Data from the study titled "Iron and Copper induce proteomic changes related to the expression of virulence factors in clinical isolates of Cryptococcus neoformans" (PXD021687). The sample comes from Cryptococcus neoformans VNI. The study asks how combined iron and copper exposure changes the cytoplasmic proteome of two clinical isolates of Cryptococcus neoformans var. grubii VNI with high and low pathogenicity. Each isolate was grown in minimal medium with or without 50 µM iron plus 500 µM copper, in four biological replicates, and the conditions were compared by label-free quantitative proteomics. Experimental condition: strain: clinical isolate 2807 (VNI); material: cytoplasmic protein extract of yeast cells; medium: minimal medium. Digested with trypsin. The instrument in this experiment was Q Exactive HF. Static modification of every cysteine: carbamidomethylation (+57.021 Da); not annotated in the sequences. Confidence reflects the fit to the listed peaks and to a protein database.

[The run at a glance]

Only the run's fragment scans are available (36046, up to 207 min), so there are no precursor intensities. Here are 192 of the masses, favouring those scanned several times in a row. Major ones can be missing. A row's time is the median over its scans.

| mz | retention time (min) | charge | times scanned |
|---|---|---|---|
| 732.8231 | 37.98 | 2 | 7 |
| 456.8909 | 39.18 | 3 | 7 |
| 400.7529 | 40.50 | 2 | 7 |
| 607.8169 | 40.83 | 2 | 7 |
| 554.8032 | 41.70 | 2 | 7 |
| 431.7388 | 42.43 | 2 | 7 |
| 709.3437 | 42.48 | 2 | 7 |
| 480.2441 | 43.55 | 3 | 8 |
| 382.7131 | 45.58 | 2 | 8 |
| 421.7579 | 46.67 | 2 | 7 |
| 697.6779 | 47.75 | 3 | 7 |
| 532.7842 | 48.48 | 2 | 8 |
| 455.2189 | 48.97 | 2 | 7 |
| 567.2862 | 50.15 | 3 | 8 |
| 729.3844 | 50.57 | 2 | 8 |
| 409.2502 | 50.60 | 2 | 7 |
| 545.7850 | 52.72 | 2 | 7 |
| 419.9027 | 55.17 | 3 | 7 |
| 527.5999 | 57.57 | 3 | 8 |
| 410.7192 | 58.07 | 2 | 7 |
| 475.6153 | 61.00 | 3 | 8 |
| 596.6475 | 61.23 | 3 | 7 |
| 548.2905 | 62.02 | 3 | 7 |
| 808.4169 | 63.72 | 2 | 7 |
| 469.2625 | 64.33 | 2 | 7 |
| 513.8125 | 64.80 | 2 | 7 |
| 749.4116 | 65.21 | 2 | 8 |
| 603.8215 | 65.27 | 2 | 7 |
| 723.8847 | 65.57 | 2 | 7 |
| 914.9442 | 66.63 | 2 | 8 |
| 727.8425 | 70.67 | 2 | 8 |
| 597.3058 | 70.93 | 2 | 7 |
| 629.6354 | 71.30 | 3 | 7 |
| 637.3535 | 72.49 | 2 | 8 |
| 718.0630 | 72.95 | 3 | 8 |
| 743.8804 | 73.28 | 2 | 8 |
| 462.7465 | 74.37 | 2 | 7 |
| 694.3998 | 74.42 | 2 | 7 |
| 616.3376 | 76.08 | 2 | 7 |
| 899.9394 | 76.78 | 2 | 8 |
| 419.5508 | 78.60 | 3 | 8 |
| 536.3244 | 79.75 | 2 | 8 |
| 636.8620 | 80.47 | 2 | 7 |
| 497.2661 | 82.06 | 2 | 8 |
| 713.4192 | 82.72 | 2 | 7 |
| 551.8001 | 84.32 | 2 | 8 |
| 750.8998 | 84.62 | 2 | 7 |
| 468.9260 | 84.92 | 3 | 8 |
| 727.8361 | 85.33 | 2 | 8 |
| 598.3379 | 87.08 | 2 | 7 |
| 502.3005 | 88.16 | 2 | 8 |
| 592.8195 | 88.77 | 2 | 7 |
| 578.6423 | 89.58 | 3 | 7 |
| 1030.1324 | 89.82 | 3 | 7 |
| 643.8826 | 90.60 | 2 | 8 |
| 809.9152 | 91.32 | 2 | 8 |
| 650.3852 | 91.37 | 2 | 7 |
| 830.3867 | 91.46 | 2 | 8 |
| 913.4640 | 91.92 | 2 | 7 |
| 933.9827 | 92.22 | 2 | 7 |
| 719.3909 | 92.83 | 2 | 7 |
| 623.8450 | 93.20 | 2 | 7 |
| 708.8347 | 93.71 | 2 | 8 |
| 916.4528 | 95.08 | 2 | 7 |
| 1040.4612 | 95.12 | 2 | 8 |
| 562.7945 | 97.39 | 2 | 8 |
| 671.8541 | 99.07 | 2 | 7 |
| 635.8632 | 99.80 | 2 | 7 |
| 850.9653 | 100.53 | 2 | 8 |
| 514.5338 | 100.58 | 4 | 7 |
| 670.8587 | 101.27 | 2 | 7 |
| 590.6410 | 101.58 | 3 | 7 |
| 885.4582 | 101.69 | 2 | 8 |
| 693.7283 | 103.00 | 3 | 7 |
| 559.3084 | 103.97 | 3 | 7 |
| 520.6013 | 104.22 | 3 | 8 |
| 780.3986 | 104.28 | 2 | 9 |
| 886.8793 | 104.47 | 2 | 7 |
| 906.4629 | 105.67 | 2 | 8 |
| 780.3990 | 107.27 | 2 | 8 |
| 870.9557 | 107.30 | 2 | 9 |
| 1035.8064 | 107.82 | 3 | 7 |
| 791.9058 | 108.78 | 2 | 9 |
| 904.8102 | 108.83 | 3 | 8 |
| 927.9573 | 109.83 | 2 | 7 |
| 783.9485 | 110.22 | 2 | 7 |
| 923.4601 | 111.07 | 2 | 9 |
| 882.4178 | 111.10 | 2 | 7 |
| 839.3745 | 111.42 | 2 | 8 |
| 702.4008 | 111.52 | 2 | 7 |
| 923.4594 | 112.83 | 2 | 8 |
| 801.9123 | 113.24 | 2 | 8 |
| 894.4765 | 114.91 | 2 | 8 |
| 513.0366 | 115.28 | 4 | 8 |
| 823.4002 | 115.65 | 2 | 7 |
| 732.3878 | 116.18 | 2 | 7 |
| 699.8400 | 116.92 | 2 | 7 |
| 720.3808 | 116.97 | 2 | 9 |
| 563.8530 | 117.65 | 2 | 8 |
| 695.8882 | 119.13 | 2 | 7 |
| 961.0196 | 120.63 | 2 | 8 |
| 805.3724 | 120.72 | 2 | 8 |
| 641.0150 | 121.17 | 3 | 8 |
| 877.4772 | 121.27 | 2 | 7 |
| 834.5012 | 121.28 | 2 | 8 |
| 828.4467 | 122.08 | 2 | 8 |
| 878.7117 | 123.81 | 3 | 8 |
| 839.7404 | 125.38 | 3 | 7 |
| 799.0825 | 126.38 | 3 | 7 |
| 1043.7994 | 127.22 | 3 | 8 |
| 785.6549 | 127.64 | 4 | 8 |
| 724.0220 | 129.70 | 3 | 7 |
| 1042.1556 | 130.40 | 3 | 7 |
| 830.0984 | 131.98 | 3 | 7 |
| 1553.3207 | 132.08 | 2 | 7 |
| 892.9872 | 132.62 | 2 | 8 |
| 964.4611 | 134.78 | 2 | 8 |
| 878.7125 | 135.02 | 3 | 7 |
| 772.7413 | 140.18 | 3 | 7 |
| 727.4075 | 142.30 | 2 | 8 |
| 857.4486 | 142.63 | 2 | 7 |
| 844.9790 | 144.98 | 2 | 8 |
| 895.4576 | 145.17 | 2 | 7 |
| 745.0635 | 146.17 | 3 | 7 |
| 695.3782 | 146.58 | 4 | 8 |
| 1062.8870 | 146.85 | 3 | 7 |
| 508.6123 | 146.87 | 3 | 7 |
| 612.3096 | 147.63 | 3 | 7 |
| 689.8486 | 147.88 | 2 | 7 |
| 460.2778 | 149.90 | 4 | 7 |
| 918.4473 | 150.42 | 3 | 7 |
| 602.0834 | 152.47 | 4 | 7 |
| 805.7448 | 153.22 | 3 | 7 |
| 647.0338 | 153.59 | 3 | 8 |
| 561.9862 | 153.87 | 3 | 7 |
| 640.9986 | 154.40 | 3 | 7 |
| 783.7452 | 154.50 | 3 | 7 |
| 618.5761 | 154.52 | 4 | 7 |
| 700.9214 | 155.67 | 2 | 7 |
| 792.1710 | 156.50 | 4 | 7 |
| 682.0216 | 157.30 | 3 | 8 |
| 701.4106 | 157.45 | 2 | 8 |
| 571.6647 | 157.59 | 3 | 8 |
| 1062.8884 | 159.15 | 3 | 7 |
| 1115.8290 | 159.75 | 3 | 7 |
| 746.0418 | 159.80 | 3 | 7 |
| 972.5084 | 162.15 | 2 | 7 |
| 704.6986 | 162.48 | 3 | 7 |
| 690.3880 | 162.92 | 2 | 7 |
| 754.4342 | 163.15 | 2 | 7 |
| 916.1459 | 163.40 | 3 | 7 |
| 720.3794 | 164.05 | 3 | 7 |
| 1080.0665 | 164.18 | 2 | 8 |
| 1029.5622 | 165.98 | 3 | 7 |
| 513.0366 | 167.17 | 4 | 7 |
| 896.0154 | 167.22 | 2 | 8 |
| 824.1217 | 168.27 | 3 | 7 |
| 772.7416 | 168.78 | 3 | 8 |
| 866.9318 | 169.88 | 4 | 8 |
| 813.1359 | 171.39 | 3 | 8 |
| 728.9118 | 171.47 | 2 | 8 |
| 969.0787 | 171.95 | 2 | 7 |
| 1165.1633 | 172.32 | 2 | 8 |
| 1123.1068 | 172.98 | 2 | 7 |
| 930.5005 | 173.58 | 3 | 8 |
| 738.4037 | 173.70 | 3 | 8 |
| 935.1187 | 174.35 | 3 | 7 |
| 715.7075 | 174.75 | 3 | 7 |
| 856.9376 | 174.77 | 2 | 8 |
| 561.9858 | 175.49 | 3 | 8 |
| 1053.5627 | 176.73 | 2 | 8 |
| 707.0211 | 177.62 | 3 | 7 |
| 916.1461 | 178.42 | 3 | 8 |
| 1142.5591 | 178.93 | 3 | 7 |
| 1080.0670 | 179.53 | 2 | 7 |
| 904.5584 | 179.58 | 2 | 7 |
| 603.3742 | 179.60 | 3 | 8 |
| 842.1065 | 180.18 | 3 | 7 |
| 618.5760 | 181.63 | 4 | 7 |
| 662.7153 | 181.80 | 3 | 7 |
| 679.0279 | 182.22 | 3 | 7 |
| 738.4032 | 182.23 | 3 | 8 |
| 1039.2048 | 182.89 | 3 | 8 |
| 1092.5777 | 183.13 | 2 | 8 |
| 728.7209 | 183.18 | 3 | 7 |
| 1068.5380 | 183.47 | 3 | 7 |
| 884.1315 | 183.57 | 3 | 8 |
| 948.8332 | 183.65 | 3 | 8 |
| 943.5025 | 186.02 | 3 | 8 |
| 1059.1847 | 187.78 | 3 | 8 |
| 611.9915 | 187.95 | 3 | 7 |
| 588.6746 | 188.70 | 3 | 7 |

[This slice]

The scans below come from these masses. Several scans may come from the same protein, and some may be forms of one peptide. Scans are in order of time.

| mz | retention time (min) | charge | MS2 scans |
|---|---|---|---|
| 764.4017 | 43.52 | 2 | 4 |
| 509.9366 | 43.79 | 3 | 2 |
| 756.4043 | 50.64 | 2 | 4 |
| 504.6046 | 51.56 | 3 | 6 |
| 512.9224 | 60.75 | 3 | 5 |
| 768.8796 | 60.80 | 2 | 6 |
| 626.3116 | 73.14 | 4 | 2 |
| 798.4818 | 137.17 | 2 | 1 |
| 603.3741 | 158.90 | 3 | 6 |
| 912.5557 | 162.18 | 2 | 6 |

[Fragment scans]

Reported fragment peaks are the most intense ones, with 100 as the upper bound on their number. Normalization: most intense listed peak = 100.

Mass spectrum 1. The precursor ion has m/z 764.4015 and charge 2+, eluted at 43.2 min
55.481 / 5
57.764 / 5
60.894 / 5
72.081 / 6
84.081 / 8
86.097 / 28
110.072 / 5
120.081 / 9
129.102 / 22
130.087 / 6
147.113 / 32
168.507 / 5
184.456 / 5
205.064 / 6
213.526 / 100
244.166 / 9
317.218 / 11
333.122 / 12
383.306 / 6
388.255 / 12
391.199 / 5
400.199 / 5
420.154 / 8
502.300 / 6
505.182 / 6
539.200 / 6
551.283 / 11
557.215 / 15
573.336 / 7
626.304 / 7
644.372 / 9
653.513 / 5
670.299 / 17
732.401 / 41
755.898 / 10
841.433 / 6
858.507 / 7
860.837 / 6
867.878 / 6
Peptide: M(+15.99)GGASHITIAANAGIK (0.99)
Protein: Chlorophyll synthesis pathway protein BchC (CNAG_01558, J9VU15)
Labelled peaks: {"y1+": 147.113, "y3+": 317.218, "y4+": 388.255, "y5+": 502.300, "y6+": 573.336, "y7+": 644.372, "y9+": 858.507, "b2+": 205.064, "b4+": 333.122, "b5+": 420.154, "b6+": 557.215, "b7+": 670.299, "y1-H2O+": 129.102, "y1-NH3+": 130.087, "b6-H2O+": 539.200, "parent-CH4SO++": 732.401, "imm. K-NH3": 84.081, "imm. L/I": 86.097, "imm. H": 110.072}

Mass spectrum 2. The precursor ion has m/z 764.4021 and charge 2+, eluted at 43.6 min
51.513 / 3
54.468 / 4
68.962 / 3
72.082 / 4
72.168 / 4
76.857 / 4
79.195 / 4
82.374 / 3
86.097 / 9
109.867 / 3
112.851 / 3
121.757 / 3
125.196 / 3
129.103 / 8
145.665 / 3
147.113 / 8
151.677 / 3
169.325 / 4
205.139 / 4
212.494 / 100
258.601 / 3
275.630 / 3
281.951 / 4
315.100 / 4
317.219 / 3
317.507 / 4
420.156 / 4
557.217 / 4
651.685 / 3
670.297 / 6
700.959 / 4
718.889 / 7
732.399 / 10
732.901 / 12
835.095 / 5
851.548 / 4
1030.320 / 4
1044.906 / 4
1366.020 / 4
The same precursor as scan 1 and at about the same time. The peaks in common include scan 1's b5+, b6+, b7+, y1+ and y3+.
Peptide: M(+15.99)GGASHITIAANAGIK (0.90)
Protein: Chlorophyll synthesis pathway protein BchC (CNAG_01558, J9VU15)
Labelled peaks: {"y1+": 147.113, "y3+": 317.219, "b5+": 420.156, "b6+": 557.217, "b7+": 670.297, "y1-H2O+": 129.103, "parent-CH4SO++": 732.399, "imm. L/I": 86.097, "parent-CH4SO++ 13C": 732.901}

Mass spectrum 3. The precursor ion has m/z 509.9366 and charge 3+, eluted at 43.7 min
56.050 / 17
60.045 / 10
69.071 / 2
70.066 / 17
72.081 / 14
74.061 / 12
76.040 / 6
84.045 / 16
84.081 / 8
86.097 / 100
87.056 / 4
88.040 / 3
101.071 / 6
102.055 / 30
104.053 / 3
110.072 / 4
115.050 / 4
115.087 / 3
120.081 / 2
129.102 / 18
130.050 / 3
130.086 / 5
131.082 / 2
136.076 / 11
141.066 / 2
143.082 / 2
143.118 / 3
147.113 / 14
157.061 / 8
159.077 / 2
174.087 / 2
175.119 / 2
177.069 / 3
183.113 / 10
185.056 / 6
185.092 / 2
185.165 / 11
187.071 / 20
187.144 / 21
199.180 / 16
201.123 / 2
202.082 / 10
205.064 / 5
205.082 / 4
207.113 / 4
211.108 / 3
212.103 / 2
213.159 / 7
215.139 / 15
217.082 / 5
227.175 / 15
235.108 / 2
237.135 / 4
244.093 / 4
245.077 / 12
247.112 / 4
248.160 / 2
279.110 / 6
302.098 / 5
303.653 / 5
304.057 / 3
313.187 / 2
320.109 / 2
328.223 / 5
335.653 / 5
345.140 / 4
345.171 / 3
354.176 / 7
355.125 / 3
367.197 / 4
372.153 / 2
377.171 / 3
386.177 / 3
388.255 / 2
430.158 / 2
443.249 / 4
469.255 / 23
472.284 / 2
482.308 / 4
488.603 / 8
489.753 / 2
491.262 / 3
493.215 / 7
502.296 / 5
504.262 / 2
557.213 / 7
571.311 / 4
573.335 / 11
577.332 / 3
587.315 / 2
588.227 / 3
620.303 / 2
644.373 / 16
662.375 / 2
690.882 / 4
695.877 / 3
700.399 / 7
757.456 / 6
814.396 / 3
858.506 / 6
The same neutral mass as scan 1, at another charge. Recurring here: that scan's b2+, b6+, y1+, y4+, y5+, y6+, y7+ and y9+.
Peptide: M(+15.99)GGASHITIAANAGIK (0.99)
Protein: Chlorophyll synthesis pathway protein BchC (CNAG_01558, J9VU15)
Labelled peaks: {"y1+": 147.113, "y1++": 74.061, "y4+": 388.255, "y5+": 502.296, "y6+": 573.335, "y7+": 644.373, "y8+": 757.456, "y9+": 858.506, "y14++": 662.375, "y15++": 690.882, "b2+": 205.064, "b6+": 557.213, "b6++": 279.110, "b7++": 335.653, "b8++": 386.177, "y1-H2O+": 129.102, "y1-NH3+": 130.086, "b2-CH4SO+": 141.066, "b6-CH4SO+": 493.215, "b8-H2O++": 377.171, "a2+": 177.069, "parent-CH4SO+++": 488.603, "parent-NH3+++": 504.262, "internal ITI": 328.223, "imm. S": 60.045, "imm. K-NH3": 84.081, "imm. L/I": 86.097, "imm. N": 87.056, "imm. M": 104.053, "imm. H": 110.072}

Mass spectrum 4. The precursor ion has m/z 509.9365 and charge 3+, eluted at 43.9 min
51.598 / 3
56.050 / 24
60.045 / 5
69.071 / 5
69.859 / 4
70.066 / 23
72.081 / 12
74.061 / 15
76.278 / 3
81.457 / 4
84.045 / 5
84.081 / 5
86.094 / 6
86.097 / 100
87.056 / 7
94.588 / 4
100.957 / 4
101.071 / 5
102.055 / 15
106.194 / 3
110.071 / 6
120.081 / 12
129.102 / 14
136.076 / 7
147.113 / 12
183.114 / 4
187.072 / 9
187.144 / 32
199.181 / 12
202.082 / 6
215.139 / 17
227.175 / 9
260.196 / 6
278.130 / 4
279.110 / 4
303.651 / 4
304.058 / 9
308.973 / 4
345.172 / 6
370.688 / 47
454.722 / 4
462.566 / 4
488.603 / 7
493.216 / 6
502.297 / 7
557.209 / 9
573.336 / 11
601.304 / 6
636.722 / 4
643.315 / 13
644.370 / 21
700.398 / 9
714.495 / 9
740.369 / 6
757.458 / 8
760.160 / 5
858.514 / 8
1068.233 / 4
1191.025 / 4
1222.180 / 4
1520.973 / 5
The same precursor as scan 3 and at about the same time. Recurring here: that scan's b6++, y1+, y1++, y5+, y6+, y7+, y8+ and y9+.
Peptide: M(+15.99)GGASHITIAANAGIK (0.99)
Protein: Chlorophyll synthesis pathway protein BchC (CNAG_01558, J9VU15)
Labelled peaks: {"y1+": 147.113, "y1++": 74.061, "y2+": 260.196, "y5+": 502.297, "y6+": 573.336, "y7+": 644.370, "y8+": 757.458, "y9+": 858.514, "b6+": 557.209, "b6++": 279.110, "y1-H2O+": 129.102, "b6-CH4SO+": 493.216, "parent-CH4SO+++": 488.603, "imm. S": 60.045, "imm. K-NH3": 84.081, "imm. L/I": 86.097, "imm. N": 87.056, "imm. H": 110.071}

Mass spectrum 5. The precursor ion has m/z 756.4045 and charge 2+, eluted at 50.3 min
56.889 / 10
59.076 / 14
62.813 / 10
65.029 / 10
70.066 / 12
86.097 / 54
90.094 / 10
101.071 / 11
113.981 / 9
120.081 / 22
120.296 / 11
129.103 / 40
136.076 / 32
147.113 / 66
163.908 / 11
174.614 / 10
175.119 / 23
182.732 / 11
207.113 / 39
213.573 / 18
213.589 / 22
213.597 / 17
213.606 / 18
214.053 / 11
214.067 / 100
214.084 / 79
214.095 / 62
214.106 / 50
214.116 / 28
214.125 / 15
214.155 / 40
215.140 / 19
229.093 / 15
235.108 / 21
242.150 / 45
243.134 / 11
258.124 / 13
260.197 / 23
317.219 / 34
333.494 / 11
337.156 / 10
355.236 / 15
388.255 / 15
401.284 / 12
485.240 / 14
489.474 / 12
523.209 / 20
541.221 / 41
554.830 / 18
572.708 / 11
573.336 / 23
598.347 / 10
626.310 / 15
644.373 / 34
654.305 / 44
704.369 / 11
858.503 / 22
Against scan 4, this peptide measures about 15.99 Da lighter. Recurring here: that scan's y1+, y2+, y6+, y7+ and y9+. Shifted by that mass: that scan's b6+ to 541.221.
Peptide: MGGASHITIAANAGIK (0.99)
Protein: Chlorophyll synthesis pathway protein BchC (CNAG_01558, J9VU15)
Labelled peaks: {"y1+": 147.113, "y2+": 260.197, "y3+": 317.219, "y4+": 388.255, "y6+": 573.336, "y7+": 644.373, "y9+": 858.503, "y11++": 554.830, "y12++": 598.347, "b6+": 541.221, "b7+": 654.305, "y1-H2O+": 129.103, "b6-H2O+": 523.209, "a7+": 626.310, "internal AGI": 242.150, "imm. L/I": 86.097}

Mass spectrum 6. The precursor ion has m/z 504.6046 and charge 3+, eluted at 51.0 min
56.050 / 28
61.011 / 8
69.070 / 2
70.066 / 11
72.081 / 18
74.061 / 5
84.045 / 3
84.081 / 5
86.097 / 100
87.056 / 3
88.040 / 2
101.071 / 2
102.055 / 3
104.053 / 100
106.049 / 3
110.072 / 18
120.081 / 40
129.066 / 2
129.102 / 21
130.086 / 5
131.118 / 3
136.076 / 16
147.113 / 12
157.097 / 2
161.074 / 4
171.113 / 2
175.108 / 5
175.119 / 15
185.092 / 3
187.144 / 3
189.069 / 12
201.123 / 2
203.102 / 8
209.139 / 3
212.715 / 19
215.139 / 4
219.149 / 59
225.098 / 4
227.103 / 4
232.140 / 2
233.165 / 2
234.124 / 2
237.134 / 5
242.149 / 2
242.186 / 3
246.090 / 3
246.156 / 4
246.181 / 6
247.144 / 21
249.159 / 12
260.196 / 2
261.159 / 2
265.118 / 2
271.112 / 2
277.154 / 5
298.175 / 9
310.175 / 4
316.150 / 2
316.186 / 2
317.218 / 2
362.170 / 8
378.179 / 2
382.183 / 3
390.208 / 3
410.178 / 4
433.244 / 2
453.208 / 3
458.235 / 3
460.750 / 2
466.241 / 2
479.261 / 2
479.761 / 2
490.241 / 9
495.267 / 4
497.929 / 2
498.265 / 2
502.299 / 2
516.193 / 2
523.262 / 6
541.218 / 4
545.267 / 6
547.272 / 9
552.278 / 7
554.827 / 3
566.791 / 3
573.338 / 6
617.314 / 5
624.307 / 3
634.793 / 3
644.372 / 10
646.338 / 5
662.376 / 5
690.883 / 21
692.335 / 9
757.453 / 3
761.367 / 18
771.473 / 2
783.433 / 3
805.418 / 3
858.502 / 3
Same neutral mass as scan 5, at another charge. The peaks in common include that scan's b6+, y1+, y2+, y3+, y6+, y7+, y9+ and y11++.
Peptide: MGGASHITIAANAGIK (0.99)
Protein: Chlorophyll synthesis pathway protein BchC (CNAG_01558, J9VU15)
Labelled peaks: {"y1+": 147.113, "y1++": 74.061, "y2+": 260.196, "y3+": 317.218, "y5+": 502.299, "y6+": 573.338, "y7+": 644.372, "y8+": 757.453, "y9+": 858.502, "y11++": 554.827, "y14++": 662.376, "y15++": 690.883, "b2+": 189.069, "b3+": 246.090, "b6+": 541.218, "b6++": 271.112, "b8++": 378.179, "y1-H2O+": 129.102, "y1-NH3+": 130.086, "y2-H2O+": 242.186, "a2+": 161.074, "internal AGI": 242.149, "imm. K-NH3": 84.081, "imm. L/I": 86.097, "imm. N": 87.056, "imm. M": 104.053, "imm. H": 110.072}

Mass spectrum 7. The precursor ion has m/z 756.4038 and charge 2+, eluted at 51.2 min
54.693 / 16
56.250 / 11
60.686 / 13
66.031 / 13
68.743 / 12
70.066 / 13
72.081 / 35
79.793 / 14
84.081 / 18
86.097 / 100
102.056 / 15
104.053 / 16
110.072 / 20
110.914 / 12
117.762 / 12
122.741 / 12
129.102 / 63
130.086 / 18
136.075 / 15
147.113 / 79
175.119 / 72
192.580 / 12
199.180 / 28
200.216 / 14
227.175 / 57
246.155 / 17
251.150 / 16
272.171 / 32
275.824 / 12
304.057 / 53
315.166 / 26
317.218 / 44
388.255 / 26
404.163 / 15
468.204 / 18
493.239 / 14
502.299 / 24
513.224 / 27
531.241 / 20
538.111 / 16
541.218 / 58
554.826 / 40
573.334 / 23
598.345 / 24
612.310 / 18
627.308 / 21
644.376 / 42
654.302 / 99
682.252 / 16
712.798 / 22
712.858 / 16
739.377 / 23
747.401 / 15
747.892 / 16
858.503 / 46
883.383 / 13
Same neutral mass as scan 6, at another charge and at about the same time. The peaks in common include scan 6's b6+, y1+, y3+, y5+, y6+, y7+, y9+ and y11++.
Peptide: MGGASHITIAANAGIK (0.99)
Protein: Chlorophyll synthesis pathway protein BchC (CNAG_01558, J9VU15)
Labelled peaks: {"y1+": 147.113, "y3+": 317.218, "y4+": 388.255, "y5+": 502.299, "y6+": 573.334, "y7+": 644.376, "y9+": 858.503, "y11++": 554.826, "y12++": 598.345, "b5+": 404.163, "b6+": 541.218, "b7+": 654.302, "y1-H2O+": 129.102, "y1-NH3+": 130.086, "a6+": 513.224, "parent-H2O++": 747.401, "parent-NH3++": 747.892, "internal HI": 251.150, "imm. K-NH3": 84.081, "imm. L/I": 86.097, "imm. M": 104.053, "imm. H": 110.072}

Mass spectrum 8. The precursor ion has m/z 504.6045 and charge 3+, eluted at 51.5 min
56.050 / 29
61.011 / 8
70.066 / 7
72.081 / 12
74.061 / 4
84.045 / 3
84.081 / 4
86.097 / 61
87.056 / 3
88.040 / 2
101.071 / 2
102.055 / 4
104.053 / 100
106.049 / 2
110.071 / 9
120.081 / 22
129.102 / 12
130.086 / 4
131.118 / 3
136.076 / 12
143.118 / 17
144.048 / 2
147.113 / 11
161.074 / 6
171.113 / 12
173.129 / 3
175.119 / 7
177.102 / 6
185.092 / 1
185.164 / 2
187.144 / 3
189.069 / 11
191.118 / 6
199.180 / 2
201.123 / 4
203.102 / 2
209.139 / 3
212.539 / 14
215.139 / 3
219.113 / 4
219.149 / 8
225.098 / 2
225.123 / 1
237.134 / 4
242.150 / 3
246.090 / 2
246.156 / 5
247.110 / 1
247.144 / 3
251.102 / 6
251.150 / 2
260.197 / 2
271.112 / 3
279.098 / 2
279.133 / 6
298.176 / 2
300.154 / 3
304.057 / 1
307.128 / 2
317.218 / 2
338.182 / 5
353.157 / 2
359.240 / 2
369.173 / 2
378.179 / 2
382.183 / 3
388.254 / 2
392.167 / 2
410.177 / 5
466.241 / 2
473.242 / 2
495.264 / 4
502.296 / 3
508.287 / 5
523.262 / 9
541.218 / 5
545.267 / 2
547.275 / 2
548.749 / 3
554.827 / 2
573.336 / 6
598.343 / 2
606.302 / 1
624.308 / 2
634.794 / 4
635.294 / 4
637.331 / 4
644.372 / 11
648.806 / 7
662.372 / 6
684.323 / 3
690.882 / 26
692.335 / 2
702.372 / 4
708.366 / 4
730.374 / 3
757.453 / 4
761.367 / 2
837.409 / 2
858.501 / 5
Same precursor as scan 6 and at about the same time. The peaks in common include scan 6's y5+, y6+, y7+, y8+, y9+, y11++, y14++ and y15++.
Peptide: MGGASHITIAANAGIK (0.99)
Protein: Chlorophyll synthesis pathway protein BchC (CNAG_01558, J9VU15)
Labelled peaks: {"y1+": 147.113, "y1++": 74.061, "y2+": 260.197, "y3+": 317.218, "y4+": 388.254, "y5+": 502.296, "y6+": 573.336, "y7+": 644.372, "y8+": 757.453, "y9+": 858.501, "y11++": 554.827, "y12++": 598.343, "y14++": 662.372, "y15++": 690.882, "b2+": 189.069, "b3+": 246.090, "b6+": 541.218, "b6++": 271.112, "b8++": 378.179, "y1-H2O+": 129.102, "y1-NH3+": 130.086, "b8-H2O++": 369.173, "a2+": 161.074, "internal GI-CO": 143.118, "internal GI": 171.113, "internal IT-CO": 187.144, "internal IT": 215.139, "internal SH": 225.098, "internal AGI": 242.150, "internal HI": 251.150, "internal SHI": 338.182, "internal GASH": 353.157, "imm. K-NH3": 84.081, "imm. L/I": 86.097, "imm. N": 87.056, "imm. M": 104.053, "imm. H": 110.071}

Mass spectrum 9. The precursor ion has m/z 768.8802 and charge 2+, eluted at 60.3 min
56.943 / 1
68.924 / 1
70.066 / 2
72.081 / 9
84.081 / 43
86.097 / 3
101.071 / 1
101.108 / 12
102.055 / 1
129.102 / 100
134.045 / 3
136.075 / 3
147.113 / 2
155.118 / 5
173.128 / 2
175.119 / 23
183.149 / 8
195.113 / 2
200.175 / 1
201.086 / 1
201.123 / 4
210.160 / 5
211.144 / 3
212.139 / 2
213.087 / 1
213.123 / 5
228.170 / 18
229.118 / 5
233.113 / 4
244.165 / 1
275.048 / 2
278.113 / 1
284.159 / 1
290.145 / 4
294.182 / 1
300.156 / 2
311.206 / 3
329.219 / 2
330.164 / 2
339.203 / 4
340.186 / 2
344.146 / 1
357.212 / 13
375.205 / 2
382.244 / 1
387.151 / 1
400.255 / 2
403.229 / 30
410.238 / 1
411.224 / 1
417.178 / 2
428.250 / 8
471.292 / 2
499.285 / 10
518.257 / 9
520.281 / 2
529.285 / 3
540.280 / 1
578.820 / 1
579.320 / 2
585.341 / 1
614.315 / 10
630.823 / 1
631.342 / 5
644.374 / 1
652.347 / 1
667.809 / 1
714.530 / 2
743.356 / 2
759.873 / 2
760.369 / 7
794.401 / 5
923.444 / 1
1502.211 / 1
Peptide: KVEAADEYIDLDR (0.99)
Protein: Chlorophyll synthesis pathway protein BchC (CNAG_01558, J9VU15)
Labelled peaks: {"y1+": 175.119, "y2+": 290.145, "y3+": 403.229, "y4+": 518.257, "y5+": 631.342, "y6+": 794.401, "y7+": 923.444, "b2+": 228.170, "b3+": 357.212, "b4+": 428.250, "b5+": 499.285, "b6+": 614.315, "b7+": 743.356, "b2-H2O+": 210.160, "b2-NH3+": 211.144, "b3-H2O+": 339.203, "b3-NH3+": 340.186, "b4-H2O+": 410.238, "b4-NH3+": 411.224, "a1+": 101.108, "a2+": 200.175, "a3+": 329.219, "a4+": 400.255, "a5+": 471.292, "parent-H2O++": 759.873, "parent-NH3++": 760.369, "internal EA": 201.086, "internal VE-CO": 201.123, "internal VE": 229.118, "internal VEA": 300.156, "internal DLD": 344.146, "internal EAAD": 387.151, "imm. V": 72.081, "imm. K-NH3": 84.081, "imm. L/I": 86.097, "imm. E": 102.055, "imm. Y": 136.075}

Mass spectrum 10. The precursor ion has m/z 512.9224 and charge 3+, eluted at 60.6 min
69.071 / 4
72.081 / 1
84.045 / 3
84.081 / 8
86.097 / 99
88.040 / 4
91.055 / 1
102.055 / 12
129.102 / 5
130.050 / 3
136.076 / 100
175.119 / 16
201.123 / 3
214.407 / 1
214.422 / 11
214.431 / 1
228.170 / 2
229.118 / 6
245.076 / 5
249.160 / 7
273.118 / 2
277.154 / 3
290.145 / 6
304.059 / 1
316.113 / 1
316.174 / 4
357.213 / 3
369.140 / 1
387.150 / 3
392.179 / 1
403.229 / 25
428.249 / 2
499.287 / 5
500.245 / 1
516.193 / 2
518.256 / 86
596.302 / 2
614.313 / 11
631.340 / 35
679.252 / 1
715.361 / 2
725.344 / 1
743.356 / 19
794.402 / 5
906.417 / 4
The same neutral mass as scan 9, at another charge and at about the same time. Recurring here: that scan's b6+, b7+, y1+, y2+, y3+, y4+, y5+ and y6+.
Peptide: KVEAADEYIDLDR (0.99)
Protein: Chlorophyll synthesis pathway protein BchC (CNAG_01558, J9VU15)
Labelled peaks: {"y1+": 175.119, "y2+": 290.145, "y3+": 403.229, "y4+": 518.256, "y5+": 631.340, "y5++": 316.174, "y6+": 794.402, "b2+": 228.170, "b3+": 357.213, "b4+": 428.249, "b5+": 499.287, "b6+": 614.313, "b7+": 743.356, "b8+": 906.417, "y2-NH3+": 273.118, "y4-H2O+": 500.245, "b6-H2O+": 596.302, "b7-H2O+": 725.344, "a7+": 715.361, "internal VE-CO": 201.123, "internal VE": 229.118, "internal DE": 245.076, "internal YI-CO": 249.160, "internal YI": 277.154, "internal ADE": 316.113, "internal EAAD": 387.150, "internal YID": 392.179, "imm. V": 72.081, "imm. E-H2O": 84.045, "imm. K-NH3": 84.081, "imm. L/I": 86.097, "imm. D": 88.040, "imm. E": 102.055, "imm. Y": 136.076}

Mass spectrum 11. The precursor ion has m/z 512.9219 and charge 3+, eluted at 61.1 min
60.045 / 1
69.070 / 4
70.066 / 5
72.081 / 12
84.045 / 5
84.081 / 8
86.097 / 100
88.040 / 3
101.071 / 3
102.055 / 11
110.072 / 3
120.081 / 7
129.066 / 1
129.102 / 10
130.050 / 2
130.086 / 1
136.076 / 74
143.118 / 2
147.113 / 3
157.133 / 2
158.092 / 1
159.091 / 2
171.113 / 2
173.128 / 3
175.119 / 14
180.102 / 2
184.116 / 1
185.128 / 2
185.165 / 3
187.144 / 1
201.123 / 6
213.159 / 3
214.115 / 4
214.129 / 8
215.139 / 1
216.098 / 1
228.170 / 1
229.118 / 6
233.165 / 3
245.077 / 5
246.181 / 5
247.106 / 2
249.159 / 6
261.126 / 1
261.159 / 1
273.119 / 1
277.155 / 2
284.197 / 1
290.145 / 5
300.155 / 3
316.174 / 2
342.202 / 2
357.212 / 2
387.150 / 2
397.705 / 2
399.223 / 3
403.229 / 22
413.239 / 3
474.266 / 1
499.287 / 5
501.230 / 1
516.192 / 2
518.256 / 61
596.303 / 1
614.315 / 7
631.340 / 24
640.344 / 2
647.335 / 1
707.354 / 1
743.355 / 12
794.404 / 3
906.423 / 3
The same precursor as scan 10. Recurring here: scan 10's b8+, y1+, y2+, y3+, y4+, y5+, y5++ and y6+.
Peptide: KVEAADEYIDLDR (0.99)
Protein: Chlorophyll synthesis pathway protein BchC (CNAG_01558, J9VU15)
Labelled peaks: {"y1+": 175.119, "y2+": 290.145, "y3+": 403.229, "y4+": 518.256, "y5+": 631.340, "y5++": 316.174, "y6+": 794.404, "y6++": 397.705, "b2+": 228.170, "b3+": 357.212, "b5+": 499.287, "b6+": 614.315, "b7+": 743.355, "b8+": 906.423, "y1-NH3+": 158.092, "y2-NH3+": 273.119, "y4-NH3+": 501.230, "b6-H2O+": 596.303, "internal VE-CO": 201.123, "internal VE": 229.118, "internal DE": 245.077, "internal YI-CO": 249.159, "internal YI": 277.155, "internal VEA": 300.155, "internal IDL": 342.202, "internal EAAD": 387.150, "imm. V": 72.081, "imm. E-H2O": 84.045, "imm. K-NH3": 84.081, "imm. L/I": 86.097, "imm. D": 88.040, "imm. E": 102.055, "imm. Y": 136.076}

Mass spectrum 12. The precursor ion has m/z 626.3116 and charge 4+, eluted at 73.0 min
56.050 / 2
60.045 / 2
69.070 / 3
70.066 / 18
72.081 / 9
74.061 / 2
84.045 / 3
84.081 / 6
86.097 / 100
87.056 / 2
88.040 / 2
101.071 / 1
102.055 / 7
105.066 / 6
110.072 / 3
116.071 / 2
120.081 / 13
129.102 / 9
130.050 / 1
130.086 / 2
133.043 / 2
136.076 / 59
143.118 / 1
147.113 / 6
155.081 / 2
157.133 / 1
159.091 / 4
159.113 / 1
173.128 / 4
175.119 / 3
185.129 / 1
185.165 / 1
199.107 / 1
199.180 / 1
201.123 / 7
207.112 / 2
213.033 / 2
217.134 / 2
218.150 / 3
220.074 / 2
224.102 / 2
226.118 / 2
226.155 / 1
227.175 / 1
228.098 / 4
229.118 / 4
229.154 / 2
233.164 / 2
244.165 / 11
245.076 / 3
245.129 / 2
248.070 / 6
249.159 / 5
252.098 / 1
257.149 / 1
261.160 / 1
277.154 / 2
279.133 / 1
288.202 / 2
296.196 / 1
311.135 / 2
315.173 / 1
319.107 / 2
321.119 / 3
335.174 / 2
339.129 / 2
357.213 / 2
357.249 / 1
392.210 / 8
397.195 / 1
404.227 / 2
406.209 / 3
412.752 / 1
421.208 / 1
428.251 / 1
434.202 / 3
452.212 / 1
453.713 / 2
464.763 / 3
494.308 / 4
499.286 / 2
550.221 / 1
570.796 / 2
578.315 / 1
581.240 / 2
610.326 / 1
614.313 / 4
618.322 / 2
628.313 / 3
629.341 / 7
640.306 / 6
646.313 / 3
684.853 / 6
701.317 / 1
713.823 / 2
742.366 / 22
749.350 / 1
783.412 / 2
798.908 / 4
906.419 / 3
Against scan 9, this peptide measures about 965.47 Da heavier. Recurring here: scan 9's b3+, b4+, b5+ and b6+.
Peptide: KVEAADEYIDLDRSNPGPQWAK (0.99)
Protein: Chlorophyll synthesis pathway protein BchC (CNAG_01558, J9VU15)
Labelled peaks: {"y1+": 147.113, "y1++": 74.061, "y2+": 218.150, "y3+": 404.227, "y5+": 629.341, "y5++": 315.173, "y7+": 783.412, "y7++": 392.210, "y10++": 570.796, "y11++": 628.313, "y12++": 684.853, "y13++": 742.366, "y14++": 798.908, "b3+": 357.213, "b4+": 428.251, "b5+": 499.286, "b6+": 614.313, "b8+": 906.419, "b8++": 453.713, "y1-H2O+": 129.102, "y1-NH3+": 130.086, "y2-NH3+": 201.123, "y6-NH3++": 335.174, "internal PG": 155.081, "internal PQ": 226.118, "internal VE": 229.118, "internal DE": 245.076, "internal YI-CO": 249.159, "internal YI": 277.154, "imm. S": 60.045, "imm. P": 70.066, "imm. V": 72.081, "imm. E-H2O": 84.045, "imm. K-NH3": 84.081, "imm. L/I": 86.097, "imm. N": 87.056, "imm. D": 88.040, "imm. Q": 101.071, "imm. E": 102.055, "imm. Y": 136.076, "imm. W": 159.091}

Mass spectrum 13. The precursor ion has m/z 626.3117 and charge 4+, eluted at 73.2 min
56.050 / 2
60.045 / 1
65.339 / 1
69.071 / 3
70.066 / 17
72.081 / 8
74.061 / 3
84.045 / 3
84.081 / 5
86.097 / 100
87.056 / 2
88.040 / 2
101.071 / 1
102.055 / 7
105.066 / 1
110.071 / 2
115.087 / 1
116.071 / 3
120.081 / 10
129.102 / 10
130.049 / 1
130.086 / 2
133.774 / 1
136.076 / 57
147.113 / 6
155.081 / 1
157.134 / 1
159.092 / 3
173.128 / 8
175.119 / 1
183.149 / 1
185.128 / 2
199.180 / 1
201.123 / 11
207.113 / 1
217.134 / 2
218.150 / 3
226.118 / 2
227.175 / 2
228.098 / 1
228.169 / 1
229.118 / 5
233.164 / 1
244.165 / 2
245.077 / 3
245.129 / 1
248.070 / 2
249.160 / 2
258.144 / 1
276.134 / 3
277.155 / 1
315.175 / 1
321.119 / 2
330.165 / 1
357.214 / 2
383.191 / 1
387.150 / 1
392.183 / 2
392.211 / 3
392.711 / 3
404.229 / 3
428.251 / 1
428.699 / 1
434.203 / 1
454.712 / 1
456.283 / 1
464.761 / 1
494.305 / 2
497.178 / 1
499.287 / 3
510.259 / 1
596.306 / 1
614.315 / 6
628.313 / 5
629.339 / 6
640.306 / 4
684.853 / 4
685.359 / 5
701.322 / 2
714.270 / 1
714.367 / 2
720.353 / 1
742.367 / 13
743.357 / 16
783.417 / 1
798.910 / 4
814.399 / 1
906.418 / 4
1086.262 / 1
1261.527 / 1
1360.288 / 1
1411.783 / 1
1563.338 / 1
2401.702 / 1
The same precursor as scan 12 and at about the same time. Shared peaks include scan 12's y5+, y5++, y7+, y7++, y11++, y12++, y13++ and y14++.
Peptide: KVEAADEYIDLDRSNPGPQWAK (0.99)
Protein: Chlorophyll synthesis pathway protein BchC (CNAG_01558, J9VU15)
Labelled peaks: {"y1+": 147.113, "y1++": 74.061, "y2+": 218.150, "y3+": 404.229, "y5+": 629.339, "y5++": 315.175, "y7+": 783.417, "y7++": 392.211, "y11++": 628.313, "y12++": 684.853, "y13++": 742.367, "y14++": 798.910, "b2+": 228.169, "b3+": 357.214, "b4+": 428.251, "b5+": 499.287, "b6+": 614.315, "b7+": 743.357, "b8+": 906.418, "b9++": 510.259, "y1-H2O+": 129.102, "y1-NH3+": 130.086, "y2-NH3+": 201.123, "b6-H2O+": 596.306, "internal PG": 155.081, "internal PQ": 226.118, "internal VE": 229.118, "internal DE": 245.077, "internal YI-CO": 249.160, "internal YI": 277.155, "internal EAAD": 387.150, "internal YID": 392.183, "imm. S": 60.045, "imm. P": 70.066, "imm. V": 72.081, "imm. E-H2O": 84.045, "imm. K-NH3": 84.081, "imm. L/I": 86.097, "imm. N": 87.056, "imm. D": 88.040, "imm. Q": 101.071, "imm. E": 102.055, "imm. Y": 136.076, "imm. W": 159.092, "y12++ 13C": 685.359}

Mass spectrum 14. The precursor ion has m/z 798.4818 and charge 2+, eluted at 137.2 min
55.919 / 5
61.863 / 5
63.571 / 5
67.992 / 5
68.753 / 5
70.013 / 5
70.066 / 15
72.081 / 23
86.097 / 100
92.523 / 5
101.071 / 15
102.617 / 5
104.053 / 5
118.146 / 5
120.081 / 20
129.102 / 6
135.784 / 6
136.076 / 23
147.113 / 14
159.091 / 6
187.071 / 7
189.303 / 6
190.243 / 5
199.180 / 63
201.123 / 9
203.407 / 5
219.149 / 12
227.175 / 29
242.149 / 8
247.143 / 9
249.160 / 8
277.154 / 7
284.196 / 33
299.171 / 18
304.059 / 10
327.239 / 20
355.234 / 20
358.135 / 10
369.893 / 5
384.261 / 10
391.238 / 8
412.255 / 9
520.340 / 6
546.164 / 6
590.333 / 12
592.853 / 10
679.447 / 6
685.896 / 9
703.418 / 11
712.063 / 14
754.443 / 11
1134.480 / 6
Peptide: LIGAGPTGLILAQLMK (0.99)
Protein: Chlorophyll synthesis pathway protein BchC (CNAG_01558, J9VU15)
Labelled peaks: {"y1+": 147.113, "y3+": 391.238, "y5+": 590.333, "y6+": 703.418, "y11++": 592.853, "b2+": 227.175, "b3+": 284.196, "b4+": 355.234, "b5+": 412.255, "y1-H2O+": 129.102, "a2+": 199.180, "a4+": 327.239, "a5+": 384.261, "internal QL": 242.149, "internal IGAG": 299.171, "imm. P": 70.066, "imm. L/I": 86.097, "imm. Q": 101.071, "imm. M": 104.053}

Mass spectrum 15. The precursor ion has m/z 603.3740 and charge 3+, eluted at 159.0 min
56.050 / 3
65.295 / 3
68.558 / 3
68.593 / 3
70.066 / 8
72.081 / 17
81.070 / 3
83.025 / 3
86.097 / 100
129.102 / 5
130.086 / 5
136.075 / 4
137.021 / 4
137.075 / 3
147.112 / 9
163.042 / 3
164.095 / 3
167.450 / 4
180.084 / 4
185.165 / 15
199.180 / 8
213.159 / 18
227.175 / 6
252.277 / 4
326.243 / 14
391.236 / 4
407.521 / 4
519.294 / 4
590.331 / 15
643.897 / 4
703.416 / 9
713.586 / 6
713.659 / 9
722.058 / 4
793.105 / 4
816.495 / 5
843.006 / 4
Compared with scan 14, this peptide measures about 212.15 Da heavier. Recurring here: scan 14's y1+, y3+, y5+ and y6+.
Peptide: VLLIGAGPTGLILAQLMK (0.90)
Protein: Chlorophyll synthesis pathway protein BchC (CNAG_01558, J9VU15)
Labelled peaks: {"y1+": 147.112, "y3+": 391.236, "y4+": 519.294, "y5+": 590.331, "y6+": 703.416, "y7+": 816.495, "b2+": 213.159, "b3+": 326.243, "y1-H2O+": 129.102, "y1-NH3+": 130.086, "a2+": 185.165, "internal LL-CO": 199.180, "internal LL": 227.175, "imm. P": 70.066, "imm. V": 72.081, "imm. L/I": 86.097}

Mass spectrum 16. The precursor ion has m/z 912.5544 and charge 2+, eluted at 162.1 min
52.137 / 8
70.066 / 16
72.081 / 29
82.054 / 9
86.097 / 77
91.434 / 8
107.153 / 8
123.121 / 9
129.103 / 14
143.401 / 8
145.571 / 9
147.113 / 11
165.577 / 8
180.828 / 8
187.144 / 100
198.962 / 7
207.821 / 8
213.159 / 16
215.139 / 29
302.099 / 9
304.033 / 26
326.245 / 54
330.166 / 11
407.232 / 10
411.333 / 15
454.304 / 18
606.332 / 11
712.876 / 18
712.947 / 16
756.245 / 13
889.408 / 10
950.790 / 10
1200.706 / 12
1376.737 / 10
Against scan 15, the neutral mass is about 15.99 Da heavier. Shared peaks include that scan's b2+, b3+ and y1+. Shifted by that mass: that scan's y3+ to 407.232, y5+ to 606.332.
Peptide: VLLIGAGPTGLILAQLM(+15.99)K (0.90)
Protein: Chlorophyll synthesis pathway protein BchC (CNAG_01558, J9VU15)
Labelled peaks: {"y1+": 147.113, "y3+": 407.232, "y5+": 606.332, "y11+": 1200.706, "b2+": 213.159, "b3+": 326.245, "y1-H2O+": 129.103, "imm. P": 70.066, "imm. V": 72.081, "imm. L/I": 86.097}

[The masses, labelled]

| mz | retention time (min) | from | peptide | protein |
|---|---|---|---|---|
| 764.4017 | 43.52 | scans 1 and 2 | M(+15.99)GGASHITIAANAGIK | Chlorophyll synthesis pathway protein BchC (J9VU15) |
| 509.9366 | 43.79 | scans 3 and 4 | M(+15.99)GGASHITIAANAGIK | Chlorophyll synthesis pathway protein BchC (J9VU15) |
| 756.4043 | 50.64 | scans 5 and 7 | MGGASHITIAANAGIK | Chlorophyll synthesis pathway protein BchC (J9VU15) |
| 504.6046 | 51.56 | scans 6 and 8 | MGGASHITIAANAGIK | Chlorophyll synthesis pathway protein BchC (J9VU15) |
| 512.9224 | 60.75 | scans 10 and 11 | KVEAADEYIDLDR | Chlorophyll synthesis pathway protein BchC (J9VU15) |
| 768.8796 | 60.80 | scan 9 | KVEAADEYIDLDR | Chlorophyll synthesis pathway protein BchC (J9VU15) |
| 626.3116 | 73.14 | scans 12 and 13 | KVEAADEYIDLDRSNPGPQWAK | Chlorophyll synthesis pathway protein BchC (J9VU15) |
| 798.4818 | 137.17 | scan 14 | LIGAGPTGLILAQLMK | Chlorophyll synthesis pathway protein BchC (J9VU15) |
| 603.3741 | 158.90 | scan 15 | VLLIGAGPTGLILAQLMK | Chlorophyll synthesis pathway protein BchC (J9VU15) |
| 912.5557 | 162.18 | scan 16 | VLLIGAGPTGLILAQLM(+15.99)K | Chlorophyll synthesis pathway protein BchC (J9VU15) |

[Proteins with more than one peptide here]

- Scans 1, 2, 3, 4, 5, 6, 7, 8, 9, 10, 11, 12, 13, 14, 15 and 16: 5 peptides of Chlorophyll synthesis pathway protein BchC (CNAG_01558, J9VU15). These scans cover residues 167-200 and 206-227 of its 349 residues.